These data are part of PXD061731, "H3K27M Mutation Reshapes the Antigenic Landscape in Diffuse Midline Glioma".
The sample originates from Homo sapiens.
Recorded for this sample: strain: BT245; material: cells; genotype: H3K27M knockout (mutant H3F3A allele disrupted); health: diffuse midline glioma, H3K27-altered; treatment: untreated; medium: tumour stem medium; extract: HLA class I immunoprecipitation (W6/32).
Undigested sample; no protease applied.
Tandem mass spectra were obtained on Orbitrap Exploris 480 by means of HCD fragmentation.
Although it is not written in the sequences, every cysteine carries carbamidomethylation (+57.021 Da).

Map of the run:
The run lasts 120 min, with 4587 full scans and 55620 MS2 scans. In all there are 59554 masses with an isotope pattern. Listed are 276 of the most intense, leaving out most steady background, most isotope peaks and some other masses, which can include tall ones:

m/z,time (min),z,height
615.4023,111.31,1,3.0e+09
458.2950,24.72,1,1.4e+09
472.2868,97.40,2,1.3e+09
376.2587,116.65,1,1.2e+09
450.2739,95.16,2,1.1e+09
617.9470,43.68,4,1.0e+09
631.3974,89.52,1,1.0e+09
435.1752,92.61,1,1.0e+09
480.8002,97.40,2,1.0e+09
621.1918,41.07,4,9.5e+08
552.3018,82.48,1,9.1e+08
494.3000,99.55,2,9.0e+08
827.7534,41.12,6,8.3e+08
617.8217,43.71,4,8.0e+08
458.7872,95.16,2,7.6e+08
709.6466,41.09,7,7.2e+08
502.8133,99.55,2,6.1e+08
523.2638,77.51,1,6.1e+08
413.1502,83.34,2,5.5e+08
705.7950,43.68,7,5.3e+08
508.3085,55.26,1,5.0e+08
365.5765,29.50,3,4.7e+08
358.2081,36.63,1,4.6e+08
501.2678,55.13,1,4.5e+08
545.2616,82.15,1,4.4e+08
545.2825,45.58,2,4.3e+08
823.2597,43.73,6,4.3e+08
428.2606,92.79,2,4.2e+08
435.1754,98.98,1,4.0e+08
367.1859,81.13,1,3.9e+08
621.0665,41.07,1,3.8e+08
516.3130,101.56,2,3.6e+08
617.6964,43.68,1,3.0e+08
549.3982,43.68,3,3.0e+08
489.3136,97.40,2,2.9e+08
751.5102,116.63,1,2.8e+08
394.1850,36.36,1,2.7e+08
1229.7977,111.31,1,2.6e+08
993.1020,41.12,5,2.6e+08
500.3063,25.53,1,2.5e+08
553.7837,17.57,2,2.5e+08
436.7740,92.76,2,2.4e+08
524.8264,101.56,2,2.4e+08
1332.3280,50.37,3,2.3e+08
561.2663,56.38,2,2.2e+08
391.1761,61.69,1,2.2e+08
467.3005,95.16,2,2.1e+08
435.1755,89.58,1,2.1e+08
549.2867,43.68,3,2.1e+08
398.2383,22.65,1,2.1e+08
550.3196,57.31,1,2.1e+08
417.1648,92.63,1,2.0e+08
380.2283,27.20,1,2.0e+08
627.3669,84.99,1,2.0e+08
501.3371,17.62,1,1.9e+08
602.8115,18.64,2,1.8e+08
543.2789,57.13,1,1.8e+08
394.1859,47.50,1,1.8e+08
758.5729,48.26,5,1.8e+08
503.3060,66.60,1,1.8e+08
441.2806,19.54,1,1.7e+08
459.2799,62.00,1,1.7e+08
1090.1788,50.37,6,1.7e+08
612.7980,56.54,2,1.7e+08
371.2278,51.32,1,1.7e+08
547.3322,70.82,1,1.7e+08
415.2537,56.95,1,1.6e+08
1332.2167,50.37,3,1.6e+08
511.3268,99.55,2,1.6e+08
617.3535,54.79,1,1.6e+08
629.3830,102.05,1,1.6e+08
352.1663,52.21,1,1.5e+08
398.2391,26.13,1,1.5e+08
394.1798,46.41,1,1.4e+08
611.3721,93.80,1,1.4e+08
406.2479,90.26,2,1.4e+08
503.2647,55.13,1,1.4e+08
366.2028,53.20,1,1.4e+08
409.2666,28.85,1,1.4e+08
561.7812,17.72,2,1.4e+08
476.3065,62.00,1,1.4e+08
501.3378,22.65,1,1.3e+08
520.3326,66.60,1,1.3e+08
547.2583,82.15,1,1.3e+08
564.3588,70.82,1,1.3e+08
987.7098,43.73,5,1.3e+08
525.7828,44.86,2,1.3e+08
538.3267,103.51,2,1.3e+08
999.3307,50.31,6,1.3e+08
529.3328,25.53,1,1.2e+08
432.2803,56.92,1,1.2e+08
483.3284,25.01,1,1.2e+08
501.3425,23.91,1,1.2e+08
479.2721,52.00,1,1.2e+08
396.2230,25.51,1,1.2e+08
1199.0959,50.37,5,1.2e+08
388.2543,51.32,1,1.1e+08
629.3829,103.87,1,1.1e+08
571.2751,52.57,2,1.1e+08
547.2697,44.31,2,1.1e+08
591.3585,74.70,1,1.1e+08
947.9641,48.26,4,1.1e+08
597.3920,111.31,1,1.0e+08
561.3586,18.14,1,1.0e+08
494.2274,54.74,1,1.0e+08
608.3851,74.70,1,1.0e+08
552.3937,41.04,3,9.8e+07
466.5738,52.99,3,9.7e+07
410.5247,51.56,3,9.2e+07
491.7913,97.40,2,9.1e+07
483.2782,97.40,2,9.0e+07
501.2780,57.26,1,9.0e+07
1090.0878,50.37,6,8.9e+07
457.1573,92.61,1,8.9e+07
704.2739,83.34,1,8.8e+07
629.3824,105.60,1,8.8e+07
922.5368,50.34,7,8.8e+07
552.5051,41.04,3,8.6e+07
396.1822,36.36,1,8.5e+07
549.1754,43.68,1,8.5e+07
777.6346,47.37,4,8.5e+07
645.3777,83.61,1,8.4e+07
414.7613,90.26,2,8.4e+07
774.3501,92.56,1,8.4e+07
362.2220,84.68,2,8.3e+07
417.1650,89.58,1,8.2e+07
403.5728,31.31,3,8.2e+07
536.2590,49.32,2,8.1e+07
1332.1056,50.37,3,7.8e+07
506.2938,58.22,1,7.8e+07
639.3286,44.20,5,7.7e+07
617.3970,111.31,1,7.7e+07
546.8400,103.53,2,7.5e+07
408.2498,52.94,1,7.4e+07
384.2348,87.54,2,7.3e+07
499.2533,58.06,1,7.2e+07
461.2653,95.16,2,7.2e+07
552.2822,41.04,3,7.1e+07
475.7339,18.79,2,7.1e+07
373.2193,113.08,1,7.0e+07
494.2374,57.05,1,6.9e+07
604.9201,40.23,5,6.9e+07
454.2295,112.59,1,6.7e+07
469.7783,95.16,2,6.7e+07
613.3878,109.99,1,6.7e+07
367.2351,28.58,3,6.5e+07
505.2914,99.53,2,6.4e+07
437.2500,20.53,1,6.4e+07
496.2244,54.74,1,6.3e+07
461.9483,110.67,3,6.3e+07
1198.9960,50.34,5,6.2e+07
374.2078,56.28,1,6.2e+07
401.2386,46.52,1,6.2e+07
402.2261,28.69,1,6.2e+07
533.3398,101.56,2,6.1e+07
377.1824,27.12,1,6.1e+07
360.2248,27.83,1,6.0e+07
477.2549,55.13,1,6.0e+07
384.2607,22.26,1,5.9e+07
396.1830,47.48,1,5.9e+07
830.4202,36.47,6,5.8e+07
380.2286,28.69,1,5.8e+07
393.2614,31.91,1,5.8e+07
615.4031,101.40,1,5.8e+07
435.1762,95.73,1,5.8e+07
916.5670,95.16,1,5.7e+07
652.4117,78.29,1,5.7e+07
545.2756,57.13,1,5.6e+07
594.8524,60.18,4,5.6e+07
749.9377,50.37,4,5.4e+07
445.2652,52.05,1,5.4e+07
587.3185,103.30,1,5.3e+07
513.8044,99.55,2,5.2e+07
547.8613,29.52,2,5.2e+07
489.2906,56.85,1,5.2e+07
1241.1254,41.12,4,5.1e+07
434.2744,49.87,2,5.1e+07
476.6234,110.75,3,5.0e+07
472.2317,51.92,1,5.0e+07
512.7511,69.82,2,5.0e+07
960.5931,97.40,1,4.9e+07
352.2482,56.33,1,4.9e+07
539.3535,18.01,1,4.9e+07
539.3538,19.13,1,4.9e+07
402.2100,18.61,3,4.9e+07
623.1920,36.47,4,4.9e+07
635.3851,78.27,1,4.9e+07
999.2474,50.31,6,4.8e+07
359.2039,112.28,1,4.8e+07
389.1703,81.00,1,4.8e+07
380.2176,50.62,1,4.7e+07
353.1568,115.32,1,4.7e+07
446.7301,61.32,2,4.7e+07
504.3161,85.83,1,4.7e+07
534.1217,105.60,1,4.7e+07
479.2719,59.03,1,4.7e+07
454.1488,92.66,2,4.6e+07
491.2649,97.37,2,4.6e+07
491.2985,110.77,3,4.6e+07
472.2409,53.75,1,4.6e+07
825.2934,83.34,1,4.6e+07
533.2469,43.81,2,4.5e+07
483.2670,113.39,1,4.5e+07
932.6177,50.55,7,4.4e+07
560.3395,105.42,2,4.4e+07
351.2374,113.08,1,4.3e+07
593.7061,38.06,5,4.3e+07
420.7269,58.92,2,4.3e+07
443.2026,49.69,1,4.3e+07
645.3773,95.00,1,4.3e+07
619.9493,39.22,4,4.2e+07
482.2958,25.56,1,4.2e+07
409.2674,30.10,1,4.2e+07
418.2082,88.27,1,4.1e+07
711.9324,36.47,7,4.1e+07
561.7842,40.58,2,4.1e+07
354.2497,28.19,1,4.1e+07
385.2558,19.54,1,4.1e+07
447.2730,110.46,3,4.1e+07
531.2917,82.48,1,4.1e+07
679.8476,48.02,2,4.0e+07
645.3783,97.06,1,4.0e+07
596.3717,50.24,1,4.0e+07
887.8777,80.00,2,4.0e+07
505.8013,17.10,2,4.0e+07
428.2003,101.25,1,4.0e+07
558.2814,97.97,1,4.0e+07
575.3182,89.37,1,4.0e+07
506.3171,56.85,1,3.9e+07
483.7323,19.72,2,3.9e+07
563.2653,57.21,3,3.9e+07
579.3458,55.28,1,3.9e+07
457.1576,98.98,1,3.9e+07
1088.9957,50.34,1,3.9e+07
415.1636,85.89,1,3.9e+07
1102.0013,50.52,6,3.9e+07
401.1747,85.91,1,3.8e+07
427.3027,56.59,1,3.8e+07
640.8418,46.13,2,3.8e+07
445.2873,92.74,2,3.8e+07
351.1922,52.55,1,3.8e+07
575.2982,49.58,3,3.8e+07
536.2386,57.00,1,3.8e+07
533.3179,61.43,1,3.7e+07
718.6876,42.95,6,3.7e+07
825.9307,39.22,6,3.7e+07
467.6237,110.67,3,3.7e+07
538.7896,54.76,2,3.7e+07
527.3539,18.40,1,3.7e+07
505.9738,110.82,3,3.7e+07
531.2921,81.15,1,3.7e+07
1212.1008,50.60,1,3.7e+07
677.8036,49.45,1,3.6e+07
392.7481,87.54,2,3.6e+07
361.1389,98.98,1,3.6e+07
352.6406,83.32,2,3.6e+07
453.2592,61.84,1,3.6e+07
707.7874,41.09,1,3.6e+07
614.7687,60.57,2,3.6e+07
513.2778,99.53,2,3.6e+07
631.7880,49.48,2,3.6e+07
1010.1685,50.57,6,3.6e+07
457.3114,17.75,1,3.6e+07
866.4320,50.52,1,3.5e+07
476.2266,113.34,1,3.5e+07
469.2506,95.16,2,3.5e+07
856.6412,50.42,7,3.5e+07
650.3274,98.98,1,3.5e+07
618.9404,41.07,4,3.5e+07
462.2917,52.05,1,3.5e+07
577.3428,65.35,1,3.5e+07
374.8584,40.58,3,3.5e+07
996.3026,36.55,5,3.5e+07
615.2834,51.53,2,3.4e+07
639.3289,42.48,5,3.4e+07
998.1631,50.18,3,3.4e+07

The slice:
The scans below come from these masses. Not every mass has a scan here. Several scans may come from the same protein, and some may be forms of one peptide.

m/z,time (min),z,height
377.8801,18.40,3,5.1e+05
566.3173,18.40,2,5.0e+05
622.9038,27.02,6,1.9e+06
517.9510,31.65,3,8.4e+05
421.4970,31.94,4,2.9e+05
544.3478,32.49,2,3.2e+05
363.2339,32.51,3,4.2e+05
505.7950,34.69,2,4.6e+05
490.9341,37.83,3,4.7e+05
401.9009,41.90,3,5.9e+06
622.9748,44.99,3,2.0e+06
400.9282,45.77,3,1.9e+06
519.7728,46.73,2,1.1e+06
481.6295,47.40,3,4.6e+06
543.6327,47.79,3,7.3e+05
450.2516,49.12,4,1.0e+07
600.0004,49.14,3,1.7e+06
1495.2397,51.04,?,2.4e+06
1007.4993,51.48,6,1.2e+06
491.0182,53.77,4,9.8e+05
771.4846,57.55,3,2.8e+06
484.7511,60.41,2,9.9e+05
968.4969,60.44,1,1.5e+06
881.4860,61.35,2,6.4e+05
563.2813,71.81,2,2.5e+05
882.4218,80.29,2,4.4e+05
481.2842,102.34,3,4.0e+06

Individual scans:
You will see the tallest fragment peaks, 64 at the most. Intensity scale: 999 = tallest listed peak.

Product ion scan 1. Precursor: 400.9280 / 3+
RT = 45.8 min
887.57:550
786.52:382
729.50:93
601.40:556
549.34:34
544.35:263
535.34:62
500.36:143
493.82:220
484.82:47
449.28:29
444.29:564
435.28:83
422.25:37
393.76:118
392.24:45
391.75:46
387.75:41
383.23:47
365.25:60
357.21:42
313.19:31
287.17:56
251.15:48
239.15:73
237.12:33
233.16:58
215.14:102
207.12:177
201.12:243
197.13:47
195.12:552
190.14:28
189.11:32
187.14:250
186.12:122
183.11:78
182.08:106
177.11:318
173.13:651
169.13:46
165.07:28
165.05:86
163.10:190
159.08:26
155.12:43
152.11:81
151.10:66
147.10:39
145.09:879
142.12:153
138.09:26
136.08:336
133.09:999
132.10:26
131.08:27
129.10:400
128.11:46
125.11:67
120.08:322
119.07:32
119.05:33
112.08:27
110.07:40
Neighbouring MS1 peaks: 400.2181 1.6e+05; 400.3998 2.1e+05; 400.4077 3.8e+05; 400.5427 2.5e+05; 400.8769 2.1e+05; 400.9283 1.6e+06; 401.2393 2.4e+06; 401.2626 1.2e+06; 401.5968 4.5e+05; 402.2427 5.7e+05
First choice: LTVTGKTVRLL
Confidence: 0.99
Alternative assignments: none in contention
Ions assigned: y1 +L at 132.10, y4 +VRL at 500.36, y5 +T at 601.40, y6 +K at 729.50, y6^2+ at 365.25, y7 +G at 786.52, y7^2+ at 393.76, y8 +T at 887.57, y8^2+ at 444.29, y9^2+ +V at 493.82, y10^2+ +T at 544.35, b2 +LT at 215.14, b10^2+ at 535.34, y8-H2O^2+ at 435.28, y9-H2O^2+ at 484.82, b2-H2O at 197.13, a2 at 187.14, int. TGK at 287.17

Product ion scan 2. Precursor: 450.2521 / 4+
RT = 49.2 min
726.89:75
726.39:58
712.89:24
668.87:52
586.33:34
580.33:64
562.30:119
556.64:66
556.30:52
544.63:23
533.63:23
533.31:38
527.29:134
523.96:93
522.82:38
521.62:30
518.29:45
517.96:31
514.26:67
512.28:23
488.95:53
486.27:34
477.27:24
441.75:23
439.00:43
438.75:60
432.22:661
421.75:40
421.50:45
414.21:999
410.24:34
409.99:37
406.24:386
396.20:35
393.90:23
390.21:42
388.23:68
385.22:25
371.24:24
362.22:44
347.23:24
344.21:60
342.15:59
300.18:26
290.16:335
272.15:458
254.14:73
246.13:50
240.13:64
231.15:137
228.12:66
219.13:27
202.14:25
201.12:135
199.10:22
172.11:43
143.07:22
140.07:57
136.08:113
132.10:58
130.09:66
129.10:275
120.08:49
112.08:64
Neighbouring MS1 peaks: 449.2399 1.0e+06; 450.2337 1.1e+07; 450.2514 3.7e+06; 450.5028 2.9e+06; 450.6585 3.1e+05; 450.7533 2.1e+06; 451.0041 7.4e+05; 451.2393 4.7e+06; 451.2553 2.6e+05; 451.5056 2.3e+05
First choice: DIREIFRTKYEKSL
Confidence: 0.99
Alternative assignments: none in contention
Ions assigned: y1 +L at 132.10, y2 +S at 219.13, y3 +K at 347.23, y7^3+ at 290.16, y9^2+ +FR at 586.33, y12^3+ +REI at 523.96, y13^4+ +I at 421.50, b3 +DIR at 385.22, b4 +E at 514.26, b9^2+ at 580.33, b11^2+ +YE at 726.39, b12^3+ +K at 527.29, b13^3+ +S at 556.30, a2 at 201.12, a4 at 486.27, imm F at 120.08, imm Y at 136.08, y13^4+ isotope at 421.75, b13^3+ isotope at 556.64, b11^2+ isotope at 726.89

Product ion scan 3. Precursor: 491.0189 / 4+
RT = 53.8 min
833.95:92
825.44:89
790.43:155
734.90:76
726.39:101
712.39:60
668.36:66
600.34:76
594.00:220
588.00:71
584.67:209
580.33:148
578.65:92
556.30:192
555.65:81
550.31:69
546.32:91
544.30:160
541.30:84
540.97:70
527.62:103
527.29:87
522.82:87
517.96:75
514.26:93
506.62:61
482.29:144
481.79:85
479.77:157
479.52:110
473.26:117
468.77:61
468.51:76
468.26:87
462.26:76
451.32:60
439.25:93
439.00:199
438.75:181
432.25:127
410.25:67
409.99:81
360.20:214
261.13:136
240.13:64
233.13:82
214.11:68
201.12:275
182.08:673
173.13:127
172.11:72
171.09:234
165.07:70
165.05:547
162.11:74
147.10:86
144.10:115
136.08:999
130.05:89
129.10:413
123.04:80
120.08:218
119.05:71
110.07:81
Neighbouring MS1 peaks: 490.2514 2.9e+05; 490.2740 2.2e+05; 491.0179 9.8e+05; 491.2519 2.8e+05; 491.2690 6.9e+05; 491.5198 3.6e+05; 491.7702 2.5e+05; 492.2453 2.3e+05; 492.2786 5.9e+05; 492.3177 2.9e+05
Against scan 2, this peptide measures about 163.07 Da heavier. The peaks in common include scan 2's b4, b9^2+, b11^2+, b12^3+ and b13^3+. Moved by the same mass, divided by the ion's charge: scan 2's y13^4+ to 462.26 (y14^4+ here).
First choice: DIREIFRTKYEKSLY
Confidence: 0.90
Alternative assignments: none in contention
Ions assigned: y1 +Y at 182.08, y14^4+ at 462.26, b4 at 514.26, b9^2+ at 580.33, b11^2+ +YE at 726.39, b12^2+ +K at 790.43, b12^3+ at 527.29, b13^2+ +S at 833.95, b13^3+ at 556.30, b14^3+ +L at 594.00, b13-NH3^2+ at 825.44, a2 at 201.12, imm F at 120.08, imm Y at 136.08, b12^3+ isotope at 527.62

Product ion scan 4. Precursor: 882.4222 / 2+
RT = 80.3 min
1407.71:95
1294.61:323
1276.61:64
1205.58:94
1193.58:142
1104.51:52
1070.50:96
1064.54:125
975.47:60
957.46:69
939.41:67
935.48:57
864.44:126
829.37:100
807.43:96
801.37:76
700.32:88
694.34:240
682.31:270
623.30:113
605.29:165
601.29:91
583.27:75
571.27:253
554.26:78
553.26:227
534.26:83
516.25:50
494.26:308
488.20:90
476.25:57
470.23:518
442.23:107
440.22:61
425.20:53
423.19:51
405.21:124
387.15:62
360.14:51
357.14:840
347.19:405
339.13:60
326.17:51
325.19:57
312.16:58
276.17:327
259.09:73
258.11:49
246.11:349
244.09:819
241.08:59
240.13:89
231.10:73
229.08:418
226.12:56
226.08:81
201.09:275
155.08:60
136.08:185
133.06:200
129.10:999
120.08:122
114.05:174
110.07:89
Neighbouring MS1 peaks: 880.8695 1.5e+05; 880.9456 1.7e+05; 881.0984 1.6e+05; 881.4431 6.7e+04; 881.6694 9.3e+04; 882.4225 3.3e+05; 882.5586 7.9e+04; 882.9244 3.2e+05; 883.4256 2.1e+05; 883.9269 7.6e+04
First choice: [Acetyl]-ADQLTEEQIAEFKEA
Confidence: 0.99
Alternative assignments: none in contention
Ions assigned: y3 +KEA at 347.19, y4 +F at 494.26, y5 +E at 623.30, y6 +A at 694.34, y7 +I at 807.43, y8 +Q at 935.48, y9 +E at 1064.54, y10 +E at 1193.58, y11 +T at 1294.61, y12 +L at 1407.71, b1 +[Acetyl]-A at 114.05, b2 +D at 229.08, b3 +Q at 357.14, b4 +L at 470.23, b5 +T at 571.27, b6 +E at 700.32, b9 +EQI at 1070.50, y4-H2O at 476.25, y5-H2O at 605.29, y11-H2O at 1276.61, b3-H2O at 339.13, b5-H2O at 553.26, b6-H2O at 682.31, b8-H2O at 939.41, a2 at 201.09, a4 at 442.23, int. TE at 231.10, int. EE-H2O at 241.08, int. DQ at 244.09, int. EQ at 258.11, int. EE at 259.09, int. FK at 276.17, int. TEE at 360.14, int. EEQ at 387.15, int. EFK at 405.21, int. TEEQ at 488.20, int. EFKE at 534.26, imm F at 120.08

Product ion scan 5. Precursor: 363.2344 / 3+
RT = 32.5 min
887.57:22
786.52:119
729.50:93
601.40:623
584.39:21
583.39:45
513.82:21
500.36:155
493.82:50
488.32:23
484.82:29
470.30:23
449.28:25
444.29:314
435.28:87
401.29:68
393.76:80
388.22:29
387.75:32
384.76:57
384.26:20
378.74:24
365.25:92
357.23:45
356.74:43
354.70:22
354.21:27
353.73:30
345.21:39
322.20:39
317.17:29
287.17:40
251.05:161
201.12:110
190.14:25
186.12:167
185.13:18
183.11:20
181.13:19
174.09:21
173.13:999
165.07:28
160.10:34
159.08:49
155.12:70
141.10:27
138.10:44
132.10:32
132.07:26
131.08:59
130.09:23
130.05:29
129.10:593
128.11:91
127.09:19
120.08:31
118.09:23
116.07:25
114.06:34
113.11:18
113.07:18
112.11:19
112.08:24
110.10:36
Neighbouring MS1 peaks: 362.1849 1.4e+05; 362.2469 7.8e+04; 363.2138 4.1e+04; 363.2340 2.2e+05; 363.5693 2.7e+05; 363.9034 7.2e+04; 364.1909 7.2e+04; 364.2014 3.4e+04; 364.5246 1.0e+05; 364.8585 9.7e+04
Relative to scan 1, the neutral mass is about 113.08 Da lighter. Recurring here: scan 1's y5, y6, y6^2+, y7, y7^2+, y8, y8^2+ and y9^2+.
First choice: TVTGKTVRLL
Confidence: 0.99
Alternative assignments: none in contention
Ions assigned: y1 +L at 132.10, y3 +RL at 401.29, y4 +V at 500.36, y5 +T at 601.40, y6 +K at 729.50, y6^2+ at 365.25, y7 +G at 786.52, y7^2+ at 393.76, y8 +T at 887.57, y8^2+ at 444.29, y9^2+ +V at 493.82, b2 +TV at 201.12, y3-NH3 at 384.26, y5-H2O at 583.39, y6-NH3^2+ at 356.74, y7-H2O^2+ at 384.76, y8-H2O^2+ at 435.28, y9-H2O^2+ at 484.82, b2-H2O at 183.11, a2 at 173.13, int. TG-CO at 131.08, int. TG at 159.08, int. GK at 186.12, int. TGK at 287.17, int. TGKT at 388.22

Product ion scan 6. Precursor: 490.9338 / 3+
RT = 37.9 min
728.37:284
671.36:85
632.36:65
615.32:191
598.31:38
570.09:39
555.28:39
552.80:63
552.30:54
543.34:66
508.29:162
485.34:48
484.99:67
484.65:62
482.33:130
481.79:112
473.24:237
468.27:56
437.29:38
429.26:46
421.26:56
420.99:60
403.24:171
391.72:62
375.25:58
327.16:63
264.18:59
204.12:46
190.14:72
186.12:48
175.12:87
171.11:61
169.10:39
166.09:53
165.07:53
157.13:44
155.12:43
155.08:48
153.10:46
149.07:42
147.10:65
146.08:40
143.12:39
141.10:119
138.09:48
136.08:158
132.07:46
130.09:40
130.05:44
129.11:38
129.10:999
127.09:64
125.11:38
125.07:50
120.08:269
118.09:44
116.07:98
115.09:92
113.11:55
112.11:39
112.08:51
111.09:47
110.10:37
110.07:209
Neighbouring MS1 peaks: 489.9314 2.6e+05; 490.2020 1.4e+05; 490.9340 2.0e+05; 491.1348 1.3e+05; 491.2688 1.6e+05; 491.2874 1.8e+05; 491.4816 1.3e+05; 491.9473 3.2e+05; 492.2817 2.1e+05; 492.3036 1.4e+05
First choice: RVFPDKGYSFVR
Confidence: 0.99
Alternative assignments: none in contention
Ions assigned: y1 +R at 175.12, y3 +FV at 421.26, y4 +S at 508.29, y5 +Y at 671.36, y6 +G at 728.37, b3 +RVF at 403.24, b5 +PD at 615.32, b2-NH3^2+ at 120.08, b5-NH3 at 598.31, b7-H2O^2+ at 391.72, b8-H2O^2+ at 473.24, a1 at 129.11, a3 at 375.25, imm Y at 136.08

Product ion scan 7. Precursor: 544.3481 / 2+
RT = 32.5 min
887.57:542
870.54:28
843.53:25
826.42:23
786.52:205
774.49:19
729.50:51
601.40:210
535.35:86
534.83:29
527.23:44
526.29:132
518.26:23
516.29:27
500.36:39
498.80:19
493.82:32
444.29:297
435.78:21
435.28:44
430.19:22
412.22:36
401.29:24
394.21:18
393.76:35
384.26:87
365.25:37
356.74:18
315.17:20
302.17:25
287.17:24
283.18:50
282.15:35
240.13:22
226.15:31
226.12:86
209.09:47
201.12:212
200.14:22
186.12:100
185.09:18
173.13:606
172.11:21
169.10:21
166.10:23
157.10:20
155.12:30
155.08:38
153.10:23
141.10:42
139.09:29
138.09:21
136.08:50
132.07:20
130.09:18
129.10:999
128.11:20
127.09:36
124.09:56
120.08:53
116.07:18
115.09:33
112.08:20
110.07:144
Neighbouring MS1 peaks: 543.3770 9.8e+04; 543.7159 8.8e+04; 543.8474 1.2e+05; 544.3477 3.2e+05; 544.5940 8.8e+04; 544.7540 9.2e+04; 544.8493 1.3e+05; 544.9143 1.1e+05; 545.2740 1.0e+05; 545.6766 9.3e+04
The same neutral mass as scan 5, at another charge and at about the same time. The peaks in common include that scan's y5, y6, y6^2+, y7, y7^2+, y8, y8^2+ and y9^2+.
First choice: TVTGKTVRLL
Confidence: 0.99
Alternative assignments: none in contention
Ions assigned: y3 +RLL at 401.29, y5 +TV at 601.40, y6 +K at 729.50, y6^2+ at 365.25, y7 +G at 786.52, y7^2+ at 393.76, y8 +T at 887.57, y8^2+ at 444.29, y9^2+ +V at 493.82, b2 +TV at 201.12, b3 +T at 302.17, y3-NH3 at 384.26, y6-NH3^2+ at 356.74, y8-NH3 at 870.54, y8-H2O^2+ at 435.28, y8-NH3^2+ at 435.78, a2 at 173.13, int. GK at 186.12, int. TGK at 287.17

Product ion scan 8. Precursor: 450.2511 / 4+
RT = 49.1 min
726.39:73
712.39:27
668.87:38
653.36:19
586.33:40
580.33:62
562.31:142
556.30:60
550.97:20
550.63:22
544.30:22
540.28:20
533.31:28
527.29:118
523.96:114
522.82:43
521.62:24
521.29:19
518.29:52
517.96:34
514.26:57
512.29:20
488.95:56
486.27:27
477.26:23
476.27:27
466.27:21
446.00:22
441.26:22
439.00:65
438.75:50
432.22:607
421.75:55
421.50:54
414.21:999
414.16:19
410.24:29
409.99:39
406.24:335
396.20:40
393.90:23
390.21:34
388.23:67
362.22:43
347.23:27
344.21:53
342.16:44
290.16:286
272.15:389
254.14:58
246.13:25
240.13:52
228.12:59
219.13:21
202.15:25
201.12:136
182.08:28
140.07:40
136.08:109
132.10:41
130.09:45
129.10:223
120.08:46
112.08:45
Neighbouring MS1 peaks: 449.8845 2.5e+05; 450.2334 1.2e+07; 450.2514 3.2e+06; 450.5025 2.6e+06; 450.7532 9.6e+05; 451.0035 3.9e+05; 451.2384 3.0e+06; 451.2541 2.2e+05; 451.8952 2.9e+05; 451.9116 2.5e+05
The same precursor as scan 2 and at about the same time. Recurring here: that scan's b12^3+, b13^3+, y1, y2, y3, y9^2+, y12^3+ and y13^4+.
First choice: DIREIFRTKYEKSL
Confidence: 0.99
Alternative assignments: none in contention
Ions assigned: y1 +L at 132.10, y2 +S at 219.13, y3 +K at 347.23, y4 +E at 476.27, y9^2+ at 586.33, y12^3+ +REI at 523.96, y13^4+ +I at 421.50, b4 at 514.26, b9^2+ at 580.33, b11^2+ +YE at 726.39, b12^3+ +K at 527.29, b13^3+ +S at 556.30, a2 at 201.12, a4 at 486.27, precursor-NH3^4+ at 446.00, imm F at 120.08, imm Y at 136.08, y13^4+ isotope at 421.75

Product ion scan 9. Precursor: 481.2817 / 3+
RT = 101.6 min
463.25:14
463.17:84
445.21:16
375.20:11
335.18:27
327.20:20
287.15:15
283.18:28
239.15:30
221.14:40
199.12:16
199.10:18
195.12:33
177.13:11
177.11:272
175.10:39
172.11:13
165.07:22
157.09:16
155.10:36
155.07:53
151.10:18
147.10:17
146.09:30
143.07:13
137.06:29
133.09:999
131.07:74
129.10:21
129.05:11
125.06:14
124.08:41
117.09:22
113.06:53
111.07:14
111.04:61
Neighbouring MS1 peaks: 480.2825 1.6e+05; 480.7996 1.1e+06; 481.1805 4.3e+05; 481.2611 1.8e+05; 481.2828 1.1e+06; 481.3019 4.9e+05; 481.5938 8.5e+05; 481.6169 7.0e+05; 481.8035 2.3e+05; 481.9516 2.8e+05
First choice: no reliable match

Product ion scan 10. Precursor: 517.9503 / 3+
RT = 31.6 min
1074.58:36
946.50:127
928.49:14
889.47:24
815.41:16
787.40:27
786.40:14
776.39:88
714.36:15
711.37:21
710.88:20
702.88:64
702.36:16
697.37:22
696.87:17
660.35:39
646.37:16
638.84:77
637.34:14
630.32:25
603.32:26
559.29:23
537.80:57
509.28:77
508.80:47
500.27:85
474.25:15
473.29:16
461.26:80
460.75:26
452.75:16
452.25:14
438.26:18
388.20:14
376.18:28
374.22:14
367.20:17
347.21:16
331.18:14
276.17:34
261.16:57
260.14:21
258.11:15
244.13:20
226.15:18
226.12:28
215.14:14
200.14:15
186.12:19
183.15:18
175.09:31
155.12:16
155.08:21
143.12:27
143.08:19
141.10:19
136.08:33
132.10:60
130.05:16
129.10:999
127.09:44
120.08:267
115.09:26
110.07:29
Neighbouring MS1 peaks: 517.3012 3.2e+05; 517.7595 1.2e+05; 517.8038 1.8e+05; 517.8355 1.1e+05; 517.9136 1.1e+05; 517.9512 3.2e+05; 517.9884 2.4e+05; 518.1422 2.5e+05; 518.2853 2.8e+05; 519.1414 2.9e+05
First choice: FKAMKGLGTRDNTL
Confidence: 0.99
Alternative assignments: none in contention
Ions assigned: y1 +L at 132.10, y7 at 776.39, y8 +L at 889.47, y9 +G at 946.50, y10 +K at 1074.58, y10^2+ at 537.80, y12^2+ +AM at 638.84, y13^2+ +K at 702.88, b2 +FK at 276.17, b3 +A at 347.21, b11^2+ at 603.32, b12^2+ +N at 660.35, b13^2+ +T at 710.88, y2-H2O at 215.14, y9-H2O at 928.49, y12-NH3^2+ at 630.32, b13-NH3^2+ at 702.36, int. KAM at 331.18, int. AMKG at 388.20, imm F at 120.08

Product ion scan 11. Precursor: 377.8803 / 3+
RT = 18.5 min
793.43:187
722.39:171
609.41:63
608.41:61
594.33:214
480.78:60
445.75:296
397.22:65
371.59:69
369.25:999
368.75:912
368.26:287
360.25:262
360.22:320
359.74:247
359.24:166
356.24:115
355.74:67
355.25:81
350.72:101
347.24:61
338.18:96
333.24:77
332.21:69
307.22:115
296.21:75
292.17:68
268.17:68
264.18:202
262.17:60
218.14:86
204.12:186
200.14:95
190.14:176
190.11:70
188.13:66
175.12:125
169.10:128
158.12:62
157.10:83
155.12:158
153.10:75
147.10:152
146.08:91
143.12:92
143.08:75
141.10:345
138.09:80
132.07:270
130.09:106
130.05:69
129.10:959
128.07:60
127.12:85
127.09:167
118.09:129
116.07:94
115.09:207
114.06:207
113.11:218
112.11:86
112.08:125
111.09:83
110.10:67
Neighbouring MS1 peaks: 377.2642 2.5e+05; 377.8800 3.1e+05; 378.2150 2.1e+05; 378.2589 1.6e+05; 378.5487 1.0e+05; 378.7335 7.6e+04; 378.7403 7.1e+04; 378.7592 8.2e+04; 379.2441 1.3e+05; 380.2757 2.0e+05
First choice: [Acetyl]-AKPAQGAKYR
Confidence: 0.90
Alternative assignments: none in contention
Ions assigned: y1 +R at 175.12, y2 +Y at 338.18, y5 +GAK at 594.33, y6 +Q at 722.39, y7 +A at 793.43, y7^2+ at 397.22, y8^2+ +P at 445.75, b1 +[Acetyl]-A at 114.06

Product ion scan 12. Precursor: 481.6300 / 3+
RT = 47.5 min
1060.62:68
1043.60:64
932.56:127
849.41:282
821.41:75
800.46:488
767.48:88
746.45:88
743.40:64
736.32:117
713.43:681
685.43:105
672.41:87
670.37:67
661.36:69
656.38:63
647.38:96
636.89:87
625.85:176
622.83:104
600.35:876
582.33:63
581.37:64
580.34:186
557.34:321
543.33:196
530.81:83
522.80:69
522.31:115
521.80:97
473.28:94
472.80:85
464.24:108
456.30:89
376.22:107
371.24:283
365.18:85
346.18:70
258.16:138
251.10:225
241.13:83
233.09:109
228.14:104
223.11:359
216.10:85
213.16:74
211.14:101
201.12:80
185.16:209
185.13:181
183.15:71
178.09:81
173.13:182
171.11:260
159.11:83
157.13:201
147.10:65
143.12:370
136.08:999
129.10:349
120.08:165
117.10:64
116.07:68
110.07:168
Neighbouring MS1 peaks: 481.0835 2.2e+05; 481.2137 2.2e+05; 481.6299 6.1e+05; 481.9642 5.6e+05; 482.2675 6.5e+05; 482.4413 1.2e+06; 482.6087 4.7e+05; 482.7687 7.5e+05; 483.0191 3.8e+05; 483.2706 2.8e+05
First choice: VAIVQSVKNKPLF
Confidence: 0.99
Alternative assignments: none in contention
Ions assigned: y3 +PLF at 376.22, y6 +KNK at 746.45, y8 +SV at 932.56, y9 +Q at 1060.62, y9^2+ at 530.81, y10^2+ +V at 580.34, y11^2+ +I at 636.89, y12^2+ +A at 672.41, b2 +VA at 171.11, y9-NH3 at 1043.60, y9-H2O^2+ at 521.80, a2 at 143.12, imm F at 120.08, y9-H2O^2+ isotope at 522.31

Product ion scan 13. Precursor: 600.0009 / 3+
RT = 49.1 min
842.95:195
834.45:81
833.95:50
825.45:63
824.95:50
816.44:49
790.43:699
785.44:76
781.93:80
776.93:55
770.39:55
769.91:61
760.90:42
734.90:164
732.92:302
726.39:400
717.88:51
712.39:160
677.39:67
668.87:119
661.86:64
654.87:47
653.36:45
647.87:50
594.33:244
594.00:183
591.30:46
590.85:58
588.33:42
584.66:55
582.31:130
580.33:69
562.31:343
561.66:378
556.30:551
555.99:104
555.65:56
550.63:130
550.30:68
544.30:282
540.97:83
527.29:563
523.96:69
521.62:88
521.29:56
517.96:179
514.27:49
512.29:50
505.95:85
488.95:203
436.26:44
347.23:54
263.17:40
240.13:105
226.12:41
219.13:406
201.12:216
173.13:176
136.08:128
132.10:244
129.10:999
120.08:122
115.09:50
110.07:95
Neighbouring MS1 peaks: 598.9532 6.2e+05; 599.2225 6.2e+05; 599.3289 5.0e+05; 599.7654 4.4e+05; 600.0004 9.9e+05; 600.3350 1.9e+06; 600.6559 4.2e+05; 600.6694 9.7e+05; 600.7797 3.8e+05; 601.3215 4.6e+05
Same neutral mass as scan 2, at another charge and at about the same time. The peaks in common include scan 2's b4, b9^2+, b11^2+, y1, y2, y3 and y12^3+.
First choice: DIREIFRTKYEKSL
Confidence: 0.99
Alternative assignments: none in contention
Ions assigned: y1 +L at 132.10, y2 +S at 219.13, y3 +K at 347.23, y12^2+ at 785.44, y12^3+ at 523.96, y13^3+ +I at 561.66, b4 at 514.27, b9^2+ at 580.33, b10^2+ +Y at 661.86, b11^2+ +E at 726.39, b12^2+ +K at 790.43, b13^2+ +S at 833.95, y12-NH3^2+ at 776.93, b10-NH3^2+ at 653.36, b11-NH3^2+ at 717.88, b12-NH3^2+ at 781.93, b13-H2O^2+ at 824.95, b13-NH3^2+ at 825.45, a2 at 201.12, precursor-H2O^3+ at 594.00, precursor-NH3^3+ at 594.33, imm F at 120.08, imm Y at 136.08, b13^2+ isotope at 834.45

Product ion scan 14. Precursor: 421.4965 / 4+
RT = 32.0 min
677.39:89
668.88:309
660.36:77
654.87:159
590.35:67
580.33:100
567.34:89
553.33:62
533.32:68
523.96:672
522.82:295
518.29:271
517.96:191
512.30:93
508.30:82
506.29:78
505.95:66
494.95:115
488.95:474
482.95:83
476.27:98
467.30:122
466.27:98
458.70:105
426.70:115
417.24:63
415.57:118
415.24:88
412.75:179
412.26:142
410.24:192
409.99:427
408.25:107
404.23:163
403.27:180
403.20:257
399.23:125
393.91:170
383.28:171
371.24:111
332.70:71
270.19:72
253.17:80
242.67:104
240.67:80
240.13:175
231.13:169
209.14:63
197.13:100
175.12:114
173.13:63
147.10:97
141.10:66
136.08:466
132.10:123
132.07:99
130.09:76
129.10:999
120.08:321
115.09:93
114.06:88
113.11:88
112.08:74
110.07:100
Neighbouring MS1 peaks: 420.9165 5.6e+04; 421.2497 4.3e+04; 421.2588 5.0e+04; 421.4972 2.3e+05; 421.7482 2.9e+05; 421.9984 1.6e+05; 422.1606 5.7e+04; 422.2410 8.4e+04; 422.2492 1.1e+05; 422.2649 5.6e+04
Relative to scan 8, this peptide measures about 115.02 Da lighter. Shared peaks include scan 8's y1, y4 and y12^3+. Moved by the same mass, divided by the ion's charge: scan 8's b4 to 399.23 (b3 here), b9^2+ to 522.82 (b8^2+ here), b11^2+ to 668.88 (b10^2+ here), b12^3+ to 488.95 (b11^3+ here), b13^3+ to 517.96 (b12^3+ here).
First choice: IREIFRTKYEKSL
Confidence: 0.99
Alternative assignments: none in contention
Ions assigned: y1 +L at 132.10, y4 +EKS at 476.27, y12^3+ at 523.96, b2 +IR at 270.19, b3 +E at 399.23, b6^2+ +IFR at 408.25, b8^2+ +TK at 522.82, b10^2+ +YE at 668.88, b11^3+ +K at 488.95, b12^3+ +S at 517.96, b2-NH3 at 253.17, b10-NH3^2+ at 660.36, a3 at 371.24, precursor-NH3^4+ at 417.24, int. FRTK at 533.32, imm F at 120.08, imm Y at 136.08, b12^3+ isotope at 518.29

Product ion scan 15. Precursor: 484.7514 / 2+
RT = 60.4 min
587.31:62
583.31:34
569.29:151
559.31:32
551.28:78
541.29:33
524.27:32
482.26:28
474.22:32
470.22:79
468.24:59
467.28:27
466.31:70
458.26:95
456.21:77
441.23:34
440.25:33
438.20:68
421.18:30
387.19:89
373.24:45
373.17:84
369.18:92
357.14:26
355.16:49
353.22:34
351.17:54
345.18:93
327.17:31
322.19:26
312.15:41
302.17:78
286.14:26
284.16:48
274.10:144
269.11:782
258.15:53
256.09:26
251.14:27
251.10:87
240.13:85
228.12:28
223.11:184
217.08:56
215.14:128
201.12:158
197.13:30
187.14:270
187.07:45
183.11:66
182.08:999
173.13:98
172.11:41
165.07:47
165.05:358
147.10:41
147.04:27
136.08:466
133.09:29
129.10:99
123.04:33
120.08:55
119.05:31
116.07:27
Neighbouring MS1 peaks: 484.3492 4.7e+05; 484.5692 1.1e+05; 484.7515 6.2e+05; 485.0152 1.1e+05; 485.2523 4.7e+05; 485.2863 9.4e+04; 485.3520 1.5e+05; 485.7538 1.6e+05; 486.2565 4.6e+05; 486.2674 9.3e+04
First choice: LSEGVTISY
Confidence: 0.99
Alternative assignments: none in contention
Ions assigned: y1 +Y at 182.08, y2 +S at 269.11, b2 +LS at 201.12, b4 +EG at 387.19, b6 +VT at 587.31, y2-H2O at 251.10, b2-H2O at 183.11, b3-H2O at 312.15, b4-H2O at 369.18, b6-H2O at 569.29, a2 at 173.13, a3 at 302.17, a6 at 559.31, int. EG at 187.07, int. TI-CO at 187.14, int. TI-H2O at 197.13, int. TI at 215.14, int. SE at 217.08, int. GVT-H2O at 240.13, int. SEG-H2O at 256.09, int. GVT at 258.15, int. SEG at 274.10, int. EGV at 286.14, int. SEGV at 373.17, imm Y at 136.08

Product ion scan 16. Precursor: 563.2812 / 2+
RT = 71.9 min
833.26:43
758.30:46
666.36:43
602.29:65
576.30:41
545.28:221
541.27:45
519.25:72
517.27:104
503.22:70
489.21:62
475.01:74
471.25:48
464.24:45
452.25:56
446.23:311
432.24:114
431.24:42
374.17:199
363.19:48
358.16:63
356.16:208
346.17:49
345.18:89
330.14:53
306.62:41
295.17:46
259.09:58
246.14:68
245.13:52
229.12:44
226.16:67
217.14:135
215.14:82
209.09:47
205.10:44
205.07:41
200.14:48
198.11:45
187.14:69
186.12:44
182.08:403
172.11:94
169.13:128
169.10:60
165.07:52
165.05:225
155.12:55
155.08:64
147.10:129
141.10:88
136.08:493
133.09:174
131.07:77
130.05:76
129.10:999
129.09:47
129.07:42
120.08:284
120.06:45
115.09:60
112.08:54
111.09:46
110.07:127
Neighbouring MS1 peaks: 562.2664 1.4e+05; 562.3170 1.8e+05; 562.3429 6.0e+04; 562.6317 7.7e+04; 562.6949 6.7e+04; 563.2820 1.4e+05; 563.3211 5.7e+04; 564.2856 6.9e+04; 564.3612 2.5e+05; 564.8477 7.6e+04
First choice: LMEEVQTLY
Confidence: 0.99
Alternative assignments: none in contention
Ions assigned: y1 +Y at 182.08, y2 +L at 295.17, b2 +LM at 245.13, b3 +E at 374.17, b4 +E at 503.22, b5 +V at 602.29, b3-H2O at 356.16, a2 at 217.14, a3 at 346.17, int. EEV at 358.16, imm Y at 136.08

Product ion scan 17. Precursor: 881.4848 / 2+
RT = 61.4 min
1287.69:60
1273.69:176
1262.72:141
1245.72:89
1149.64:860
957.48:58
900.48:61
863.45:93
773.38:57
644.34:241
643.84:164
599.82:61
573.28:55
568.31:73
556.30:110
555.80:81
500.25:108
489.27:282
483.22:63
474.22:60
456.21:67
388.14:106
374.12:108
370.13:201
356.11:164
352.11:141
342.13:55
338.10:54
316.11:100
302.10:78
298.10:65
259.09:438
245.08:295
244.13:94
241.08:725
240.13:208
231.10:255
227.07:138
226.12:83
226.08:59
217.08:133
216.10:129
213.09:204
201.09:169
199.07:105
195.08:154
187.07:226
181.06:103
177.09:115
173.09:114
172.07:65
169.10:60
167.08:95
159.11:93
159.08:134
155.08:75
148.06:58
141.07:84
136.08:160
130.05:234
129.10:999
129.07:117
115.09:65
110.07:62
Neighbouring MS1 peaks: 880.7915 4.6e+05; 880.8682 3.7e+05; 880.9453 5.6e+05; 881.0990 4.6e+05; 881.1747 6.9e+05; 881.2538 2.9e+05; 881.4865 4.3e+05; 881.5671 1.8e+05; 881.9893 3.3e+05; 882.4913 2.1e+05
First choice: SQGNLIPARPAPAPPLY
Confidence: 0.75
Alternative assignments: none of these, 0.25
Ions assigned: y4 at 489.27, y11 at 1149.64, y12 +I at 1262.72, b2 +SQ at 216.10, b5 +GNL at 500.25, b13 at 1273.69, b2-NH3 at 199.07, b5-NH3 at 483.22, int. APA at 240.13, imm Y at 136.08

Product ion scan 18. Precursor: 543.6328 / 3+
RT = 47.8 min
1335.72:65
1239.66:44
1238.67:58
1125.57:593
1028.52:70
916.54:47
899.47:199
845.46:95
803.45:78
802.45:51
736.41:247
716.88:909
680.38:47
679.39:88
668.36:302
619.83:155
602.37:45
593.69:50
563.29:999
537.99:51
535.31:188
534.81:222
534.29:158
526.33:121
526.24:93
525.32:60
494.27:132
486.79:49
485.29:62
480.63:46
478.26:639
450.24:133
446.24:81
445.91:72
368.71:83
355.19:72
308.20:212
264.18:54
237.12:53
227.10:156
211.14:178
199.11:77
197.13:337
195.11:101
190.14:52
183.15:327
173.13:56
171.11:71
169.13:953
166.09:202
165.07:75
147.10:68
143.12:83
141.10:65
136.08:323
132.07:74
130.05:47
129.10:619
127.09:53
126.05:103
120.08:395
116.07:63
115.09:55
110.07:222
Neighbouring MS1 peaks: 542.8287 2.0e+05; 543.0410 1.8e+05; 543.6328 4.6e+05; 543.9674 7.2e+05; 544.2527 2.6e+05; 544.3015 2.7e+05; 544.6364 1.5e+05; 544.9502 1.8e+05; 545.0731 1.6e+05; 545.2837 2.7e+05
First choice: PVPPLPEYGGKVRYG
Confidence: 0.99
Alternative assignments: none in contention
Ions assigned: y4 at 494.27, y6 +GK at 679.39, y7 +G at 736.41, y7^2+ at 368.71, y8 +Y at 899.47, y8^2+ at 450.24, y9 +E at 1028.52, y10 +P at 1125.57, y10^2+ at 563.29, y11^2+ +L at 619.83, y12 +P at 1335.72, y12^2+ at 668.36, y12^3+ at 445.91, y13^2+ +P at 716.88, y13^3+ at 478.26, b2 +PV at 197.13, a2 at 169.13, int. PL-CO at 183.15, int. PP at 195.11, int. PE-CO at 199.11, int. PL at 211.14, int. PE at 227.10, int. PPL at 308.20, int. PPLPE at 534.29, imm Y at 136.08, y12^3+ isotope at 446.24

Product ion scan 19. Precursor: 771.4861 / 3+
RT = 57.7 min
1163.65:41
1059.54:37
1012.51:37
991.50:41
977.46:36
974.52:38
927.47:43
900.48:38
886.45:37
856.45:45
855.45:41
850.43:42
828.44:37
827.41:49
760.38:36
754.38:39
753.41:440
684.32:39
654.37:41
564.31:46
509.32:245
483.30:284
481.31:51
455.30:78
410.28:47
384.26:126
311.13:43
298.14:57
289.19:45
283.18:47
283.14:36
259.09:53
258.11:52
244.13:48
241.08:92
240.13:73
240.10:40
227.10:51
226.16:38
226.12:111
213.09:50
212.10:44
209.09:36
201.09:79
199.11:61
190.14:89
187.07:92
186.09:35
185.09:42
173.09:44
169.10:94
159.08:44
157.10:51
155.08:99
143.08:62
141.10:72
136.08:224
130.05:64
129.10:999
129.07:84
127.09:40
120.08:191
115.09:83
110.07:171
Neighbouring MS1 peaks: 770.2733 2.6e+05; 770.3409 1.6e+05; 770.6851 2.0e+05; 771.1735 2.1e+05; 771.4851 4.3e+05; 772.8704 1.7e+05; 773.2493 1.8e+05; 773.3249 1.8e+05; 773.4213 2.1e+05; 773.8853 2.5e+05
First choice: no peptide assigned

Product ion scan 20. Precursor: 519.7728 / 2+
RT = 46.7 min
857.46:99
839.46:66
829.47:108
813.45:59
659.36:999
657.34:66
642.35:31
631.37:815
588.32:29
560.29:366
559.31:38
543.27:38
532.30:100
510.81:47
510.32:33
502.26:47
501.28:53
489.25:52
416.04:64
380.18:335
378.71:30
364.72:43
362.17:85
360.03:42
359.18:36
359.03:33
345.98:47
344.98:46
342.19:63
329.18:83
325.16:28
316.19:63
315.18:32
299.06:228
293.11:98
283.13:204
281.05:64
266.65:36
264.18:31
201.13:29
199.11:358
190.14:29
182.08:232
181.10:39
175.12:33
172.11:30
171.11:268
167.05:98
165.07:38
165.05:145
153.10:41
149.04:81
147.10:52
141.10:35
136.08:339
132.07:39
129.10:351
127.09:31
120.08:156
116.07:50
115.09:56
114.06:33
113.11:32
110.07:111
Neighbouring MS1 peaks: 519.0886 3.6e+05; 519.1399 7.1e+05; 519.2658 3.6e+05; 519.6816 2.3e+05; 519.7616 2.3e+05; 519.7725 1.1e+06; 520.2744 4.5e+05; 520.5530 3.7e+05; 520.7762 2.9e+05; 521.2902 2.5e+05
First choice: ANRFAVPTY
Confidence: 0.99
Alternative assignments: none in contention
Ions assigned: y1 +Y at 182.08, y2 +T at 283.13, y3 +P at 380.18, b3 +ANR at 342.19, b4 +F at 489.25, b5 +A at 560.29, b6 +V at 659.36, b7^2+ +P at 378.71, b8 +T at 857.46, y3-H2O at 362.17, b3-NH3 at 325.16, b5-NH3 at 543.27, b8-H2O at 839.46, a5 at 532.30, a6 at 631.37, a8 at 829.47, int. AV at 171.11, int. PT-H2O at 181.10, int. PT at 199.11, imm F at 120.08, imm Y at 136.08

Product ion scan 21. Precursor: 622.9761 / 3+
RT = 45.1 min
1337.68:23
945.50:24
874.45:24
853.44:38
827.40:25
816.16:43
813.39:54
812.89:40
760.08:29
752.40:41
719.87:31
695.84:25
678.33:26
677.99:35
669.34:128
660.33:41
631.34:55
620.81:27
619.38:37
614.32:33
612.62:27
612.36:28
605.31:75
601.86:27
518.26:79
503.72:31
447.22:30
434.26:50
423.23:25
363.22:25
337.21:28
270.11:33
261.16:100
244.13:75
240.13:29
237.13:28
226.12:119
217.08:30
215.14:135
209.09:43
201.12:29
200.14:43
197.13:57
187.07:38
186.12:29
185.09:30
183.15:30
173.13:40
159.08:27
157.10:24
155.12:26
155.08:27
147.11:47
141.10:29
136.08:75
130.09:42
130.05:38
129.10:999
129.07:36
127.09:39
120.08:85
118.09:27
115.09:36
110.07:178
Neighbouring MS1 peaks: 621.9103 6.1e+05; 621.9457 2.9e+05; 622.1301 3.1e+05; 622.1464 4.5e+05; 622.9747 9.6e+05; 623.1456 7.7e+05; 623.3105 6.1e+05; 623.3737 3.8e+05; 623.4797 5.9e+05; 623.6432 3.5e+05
First choice: EIADTPSGDKTSLETRF
Confidence: 0.90
Alternative assignments: none in contention
Ions assigned: y3 +TRF at 423.23, y6 +SLE at 752.40, y7 +T at 853.44, y11^2+ at 620.81, y12 +P at 1337.68, y12^2+ at 669.34, y13^2+ +T at 719.87, y15^2+ +AD at 812.89, y12-H2O^2+ at 660.33, a2 at 215.14, imm F at 120.08, y15^2+ isotope at 813.39

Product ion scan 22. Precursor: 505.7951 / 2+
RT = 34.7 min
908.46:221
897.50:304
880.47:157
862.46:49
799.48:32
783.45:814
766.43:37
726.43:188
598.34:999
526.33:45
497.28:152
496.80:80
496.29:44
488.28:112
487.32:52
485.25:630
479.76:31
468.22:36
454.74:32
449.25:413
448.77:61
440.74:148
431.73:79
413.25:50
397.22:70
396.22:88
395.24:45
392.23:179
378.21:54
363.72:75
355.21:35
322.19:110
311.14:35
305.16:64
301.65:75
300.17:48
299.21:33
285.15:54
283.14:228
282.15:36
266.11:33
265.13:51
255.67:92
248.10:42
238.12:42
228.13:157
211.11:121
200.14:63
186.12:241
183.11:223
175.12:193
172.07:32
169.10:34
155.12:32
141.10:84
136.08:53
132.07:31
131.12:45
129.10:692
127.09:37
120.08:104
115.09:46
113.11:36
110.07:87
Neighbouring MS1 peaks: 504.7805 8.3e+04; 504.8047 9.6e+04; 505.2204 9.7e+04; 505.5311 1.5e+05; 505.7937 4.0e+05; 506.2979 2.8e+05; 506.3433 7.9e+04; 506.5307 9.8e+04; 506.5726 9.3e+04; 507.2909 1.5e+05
First choice: LNGKIYFR
Confidence: 0.99
Alternative assignments: none in contention
Ions assigned: y1 +R at 175.12, y2 +F at 322.19, y3 +Y at 485.25, y4 +I at 598.34, y5 +K at 726.43, y5^2+ at 363.72, y6 +G at 783.45, y6^2+ at 392.23, y7 +N at 897.50, y7^2+ at 449.25, b2 +LN at 228.13, b3 +G at 285.15, b4 +K at 413.25, b5 +I at 526.33, y2-NH3 at 305.16, y3-NH3 at 468.22, y5-NH3^2+ at 355.21, y7-NH3 at 880.47, y7-NH3^2+ at 440.74, b2-NH3 at 211.11, b4-H2O at 395.24, b4-NH3 at 396.22, a2 at 200.14, precursor-NH3^2+ at 497.28, int. NG at 172.07, int. GK at 186.12, int. GKI at 299.21, int. NGK at 300.17, int. YF at 311.14, imm F at 120.08, imm Y at 136.08

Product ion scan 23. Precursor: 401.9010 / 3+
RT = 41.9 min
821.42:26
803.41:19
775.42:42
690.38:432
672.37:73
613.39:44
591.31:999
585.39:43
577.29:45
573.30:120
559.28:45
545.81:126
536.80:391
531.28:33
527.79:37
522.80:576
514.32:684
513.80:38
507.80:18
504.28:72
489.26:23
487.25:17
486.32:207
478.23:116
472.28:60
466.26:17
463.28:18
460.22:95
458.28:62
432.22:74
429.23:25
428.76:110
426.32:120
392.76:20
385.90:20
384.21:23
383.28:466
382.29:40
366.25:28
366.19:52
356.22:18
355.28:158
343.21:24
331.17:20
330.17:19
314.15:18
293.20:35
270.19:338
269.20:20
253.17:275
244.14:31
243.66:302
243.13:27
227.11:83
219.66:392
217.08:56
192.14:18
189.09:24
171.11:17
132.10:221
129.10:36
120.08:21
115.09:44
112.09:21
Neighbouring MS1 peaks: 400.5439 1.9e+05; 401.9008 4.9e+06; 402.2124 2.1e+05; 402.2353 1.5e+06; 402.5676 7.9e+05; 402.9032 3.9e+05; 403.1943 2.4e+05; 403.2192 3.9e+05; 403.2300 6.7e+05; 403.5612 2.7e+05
First choice: IRIMVSRSEL
Confidence: 0.70
Alternative assignments: IRIMVSRSEI, 0.25
The I/L forms fit the peaks equally well.
Ions assigned (first sequence): y1 +L at 132.10, y4 +RSE at 504.28, y5 +S at 591.31, y6 +V at 690.38, y7 +M at 821.42, y9^2+ +RI at 545.81, b2 +IR at 270.19, b3 +I at 383.28, b3^2+ at 192.14, b4 +M at 514.32, b5 +V at 613.39, b7^2+ +SR at 428.76, b8^2+ +S at 472.28, b9^2+ +E at 536.80, y2-H2O at 243.13, y3-H2O at 330.17, y4-NH3 at 487.25, y5-H2O at 573.30, y6-H2O at 672.37, y7-H2O at 803.41, b2-NH3 at 253.17, b3-NH3 at 366.25, b8-H2O^2+ at 463.28, b9-H2O^2+ at 527.79, a3 at 355.28, a4 at 486.32, a5 at 585.39, int. SE-CO at 189.09, int. SE at 217.08, int. SR at 244.14, int. SRS at 331.17, int. VSR at 343.21, int. SRSE at 460.22, imm R-NH3 at 112.09

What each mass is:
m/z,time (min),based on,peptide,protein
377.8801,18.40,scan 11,[Acetyl]-AKPAQGAKYR,ANXA6
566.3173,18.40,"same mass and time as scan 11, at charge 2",[Acetyl]-AKPAQGAKYR,ANXA6
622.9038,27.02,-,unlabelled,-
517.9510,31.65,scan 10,FKAMKGLGTRDNTL,ANXA6
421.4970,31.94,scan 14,IREIFRTKYEKSL,ANXA6
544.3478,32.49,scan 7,TVTGKTVRLL,MCM4
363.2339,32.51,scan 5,TVTGKTVRLL,MCM4
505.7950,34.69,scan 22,LNGKIYFR,RPF2
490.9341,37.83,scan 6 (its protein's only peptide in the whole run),RVFPDKGYSFVR,TIA1 (rests on one peptide)
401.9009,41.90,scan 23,IRIMVSRSEL (I or L uncertain),ANXA6 (or a close relative)
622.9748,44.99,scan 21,EIADTPSGDKTSLETRF,ANXA6
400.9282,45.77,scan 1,LTVTGKTVRLL,MCM4
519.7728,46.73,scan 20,ANRFAVPTY,ADAM9
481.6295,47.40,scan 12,VAIVQSVKNKPLF,ANXA6
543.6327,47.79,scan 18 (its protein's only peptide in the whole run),PVPPLPEYGGKVRYG,ATP5PB (rests on one peptide)
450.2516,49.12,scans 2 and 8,DIREIFRTKYEKSL,ANXA6
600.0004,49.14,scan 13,DIREIFRTKYEKSL,ANXA6
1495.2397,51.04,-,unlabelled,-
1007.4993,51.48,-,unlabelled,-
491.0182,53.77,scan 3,DIREIFRTKYEKSLY,ANXA6
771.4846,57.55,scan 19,unlabelled,-
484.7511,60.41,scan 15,LSEGVTISY,ITGB1
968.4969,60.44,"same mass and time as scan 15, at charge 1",LSEGVTISY,ITGB1
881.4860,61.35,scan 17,SQGNLIPARPAPAPPLY (uncertain),"ADAM9, if the peptide is right"
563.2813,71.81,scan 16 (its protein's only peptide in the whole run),LMEEVQTLY,IVNS1ABP (rests on one peptide)
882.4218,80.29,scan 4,[Acetyl]-ADQLTEEQIAEFKEA,CALM1
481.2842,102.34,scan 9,unlabelled,-

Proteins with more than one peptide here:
- Scans 1, 5 and 7: 2 peptides of DNA replication licensing factor MCM4 (MCM4, P33991). These scans cover residues 853-863 of its 863 residues.
- Scans 2, 3, 8, 10, 11, 12, 13, 14, 21 and 23: 8 peptides of Annexin A6 (ANXA6, P08133). These scans cover residues 2-11, 261-284, 288-302, 531-547 and 591-603 of its 673 residues. 1 of the peptides could also come from a close relative.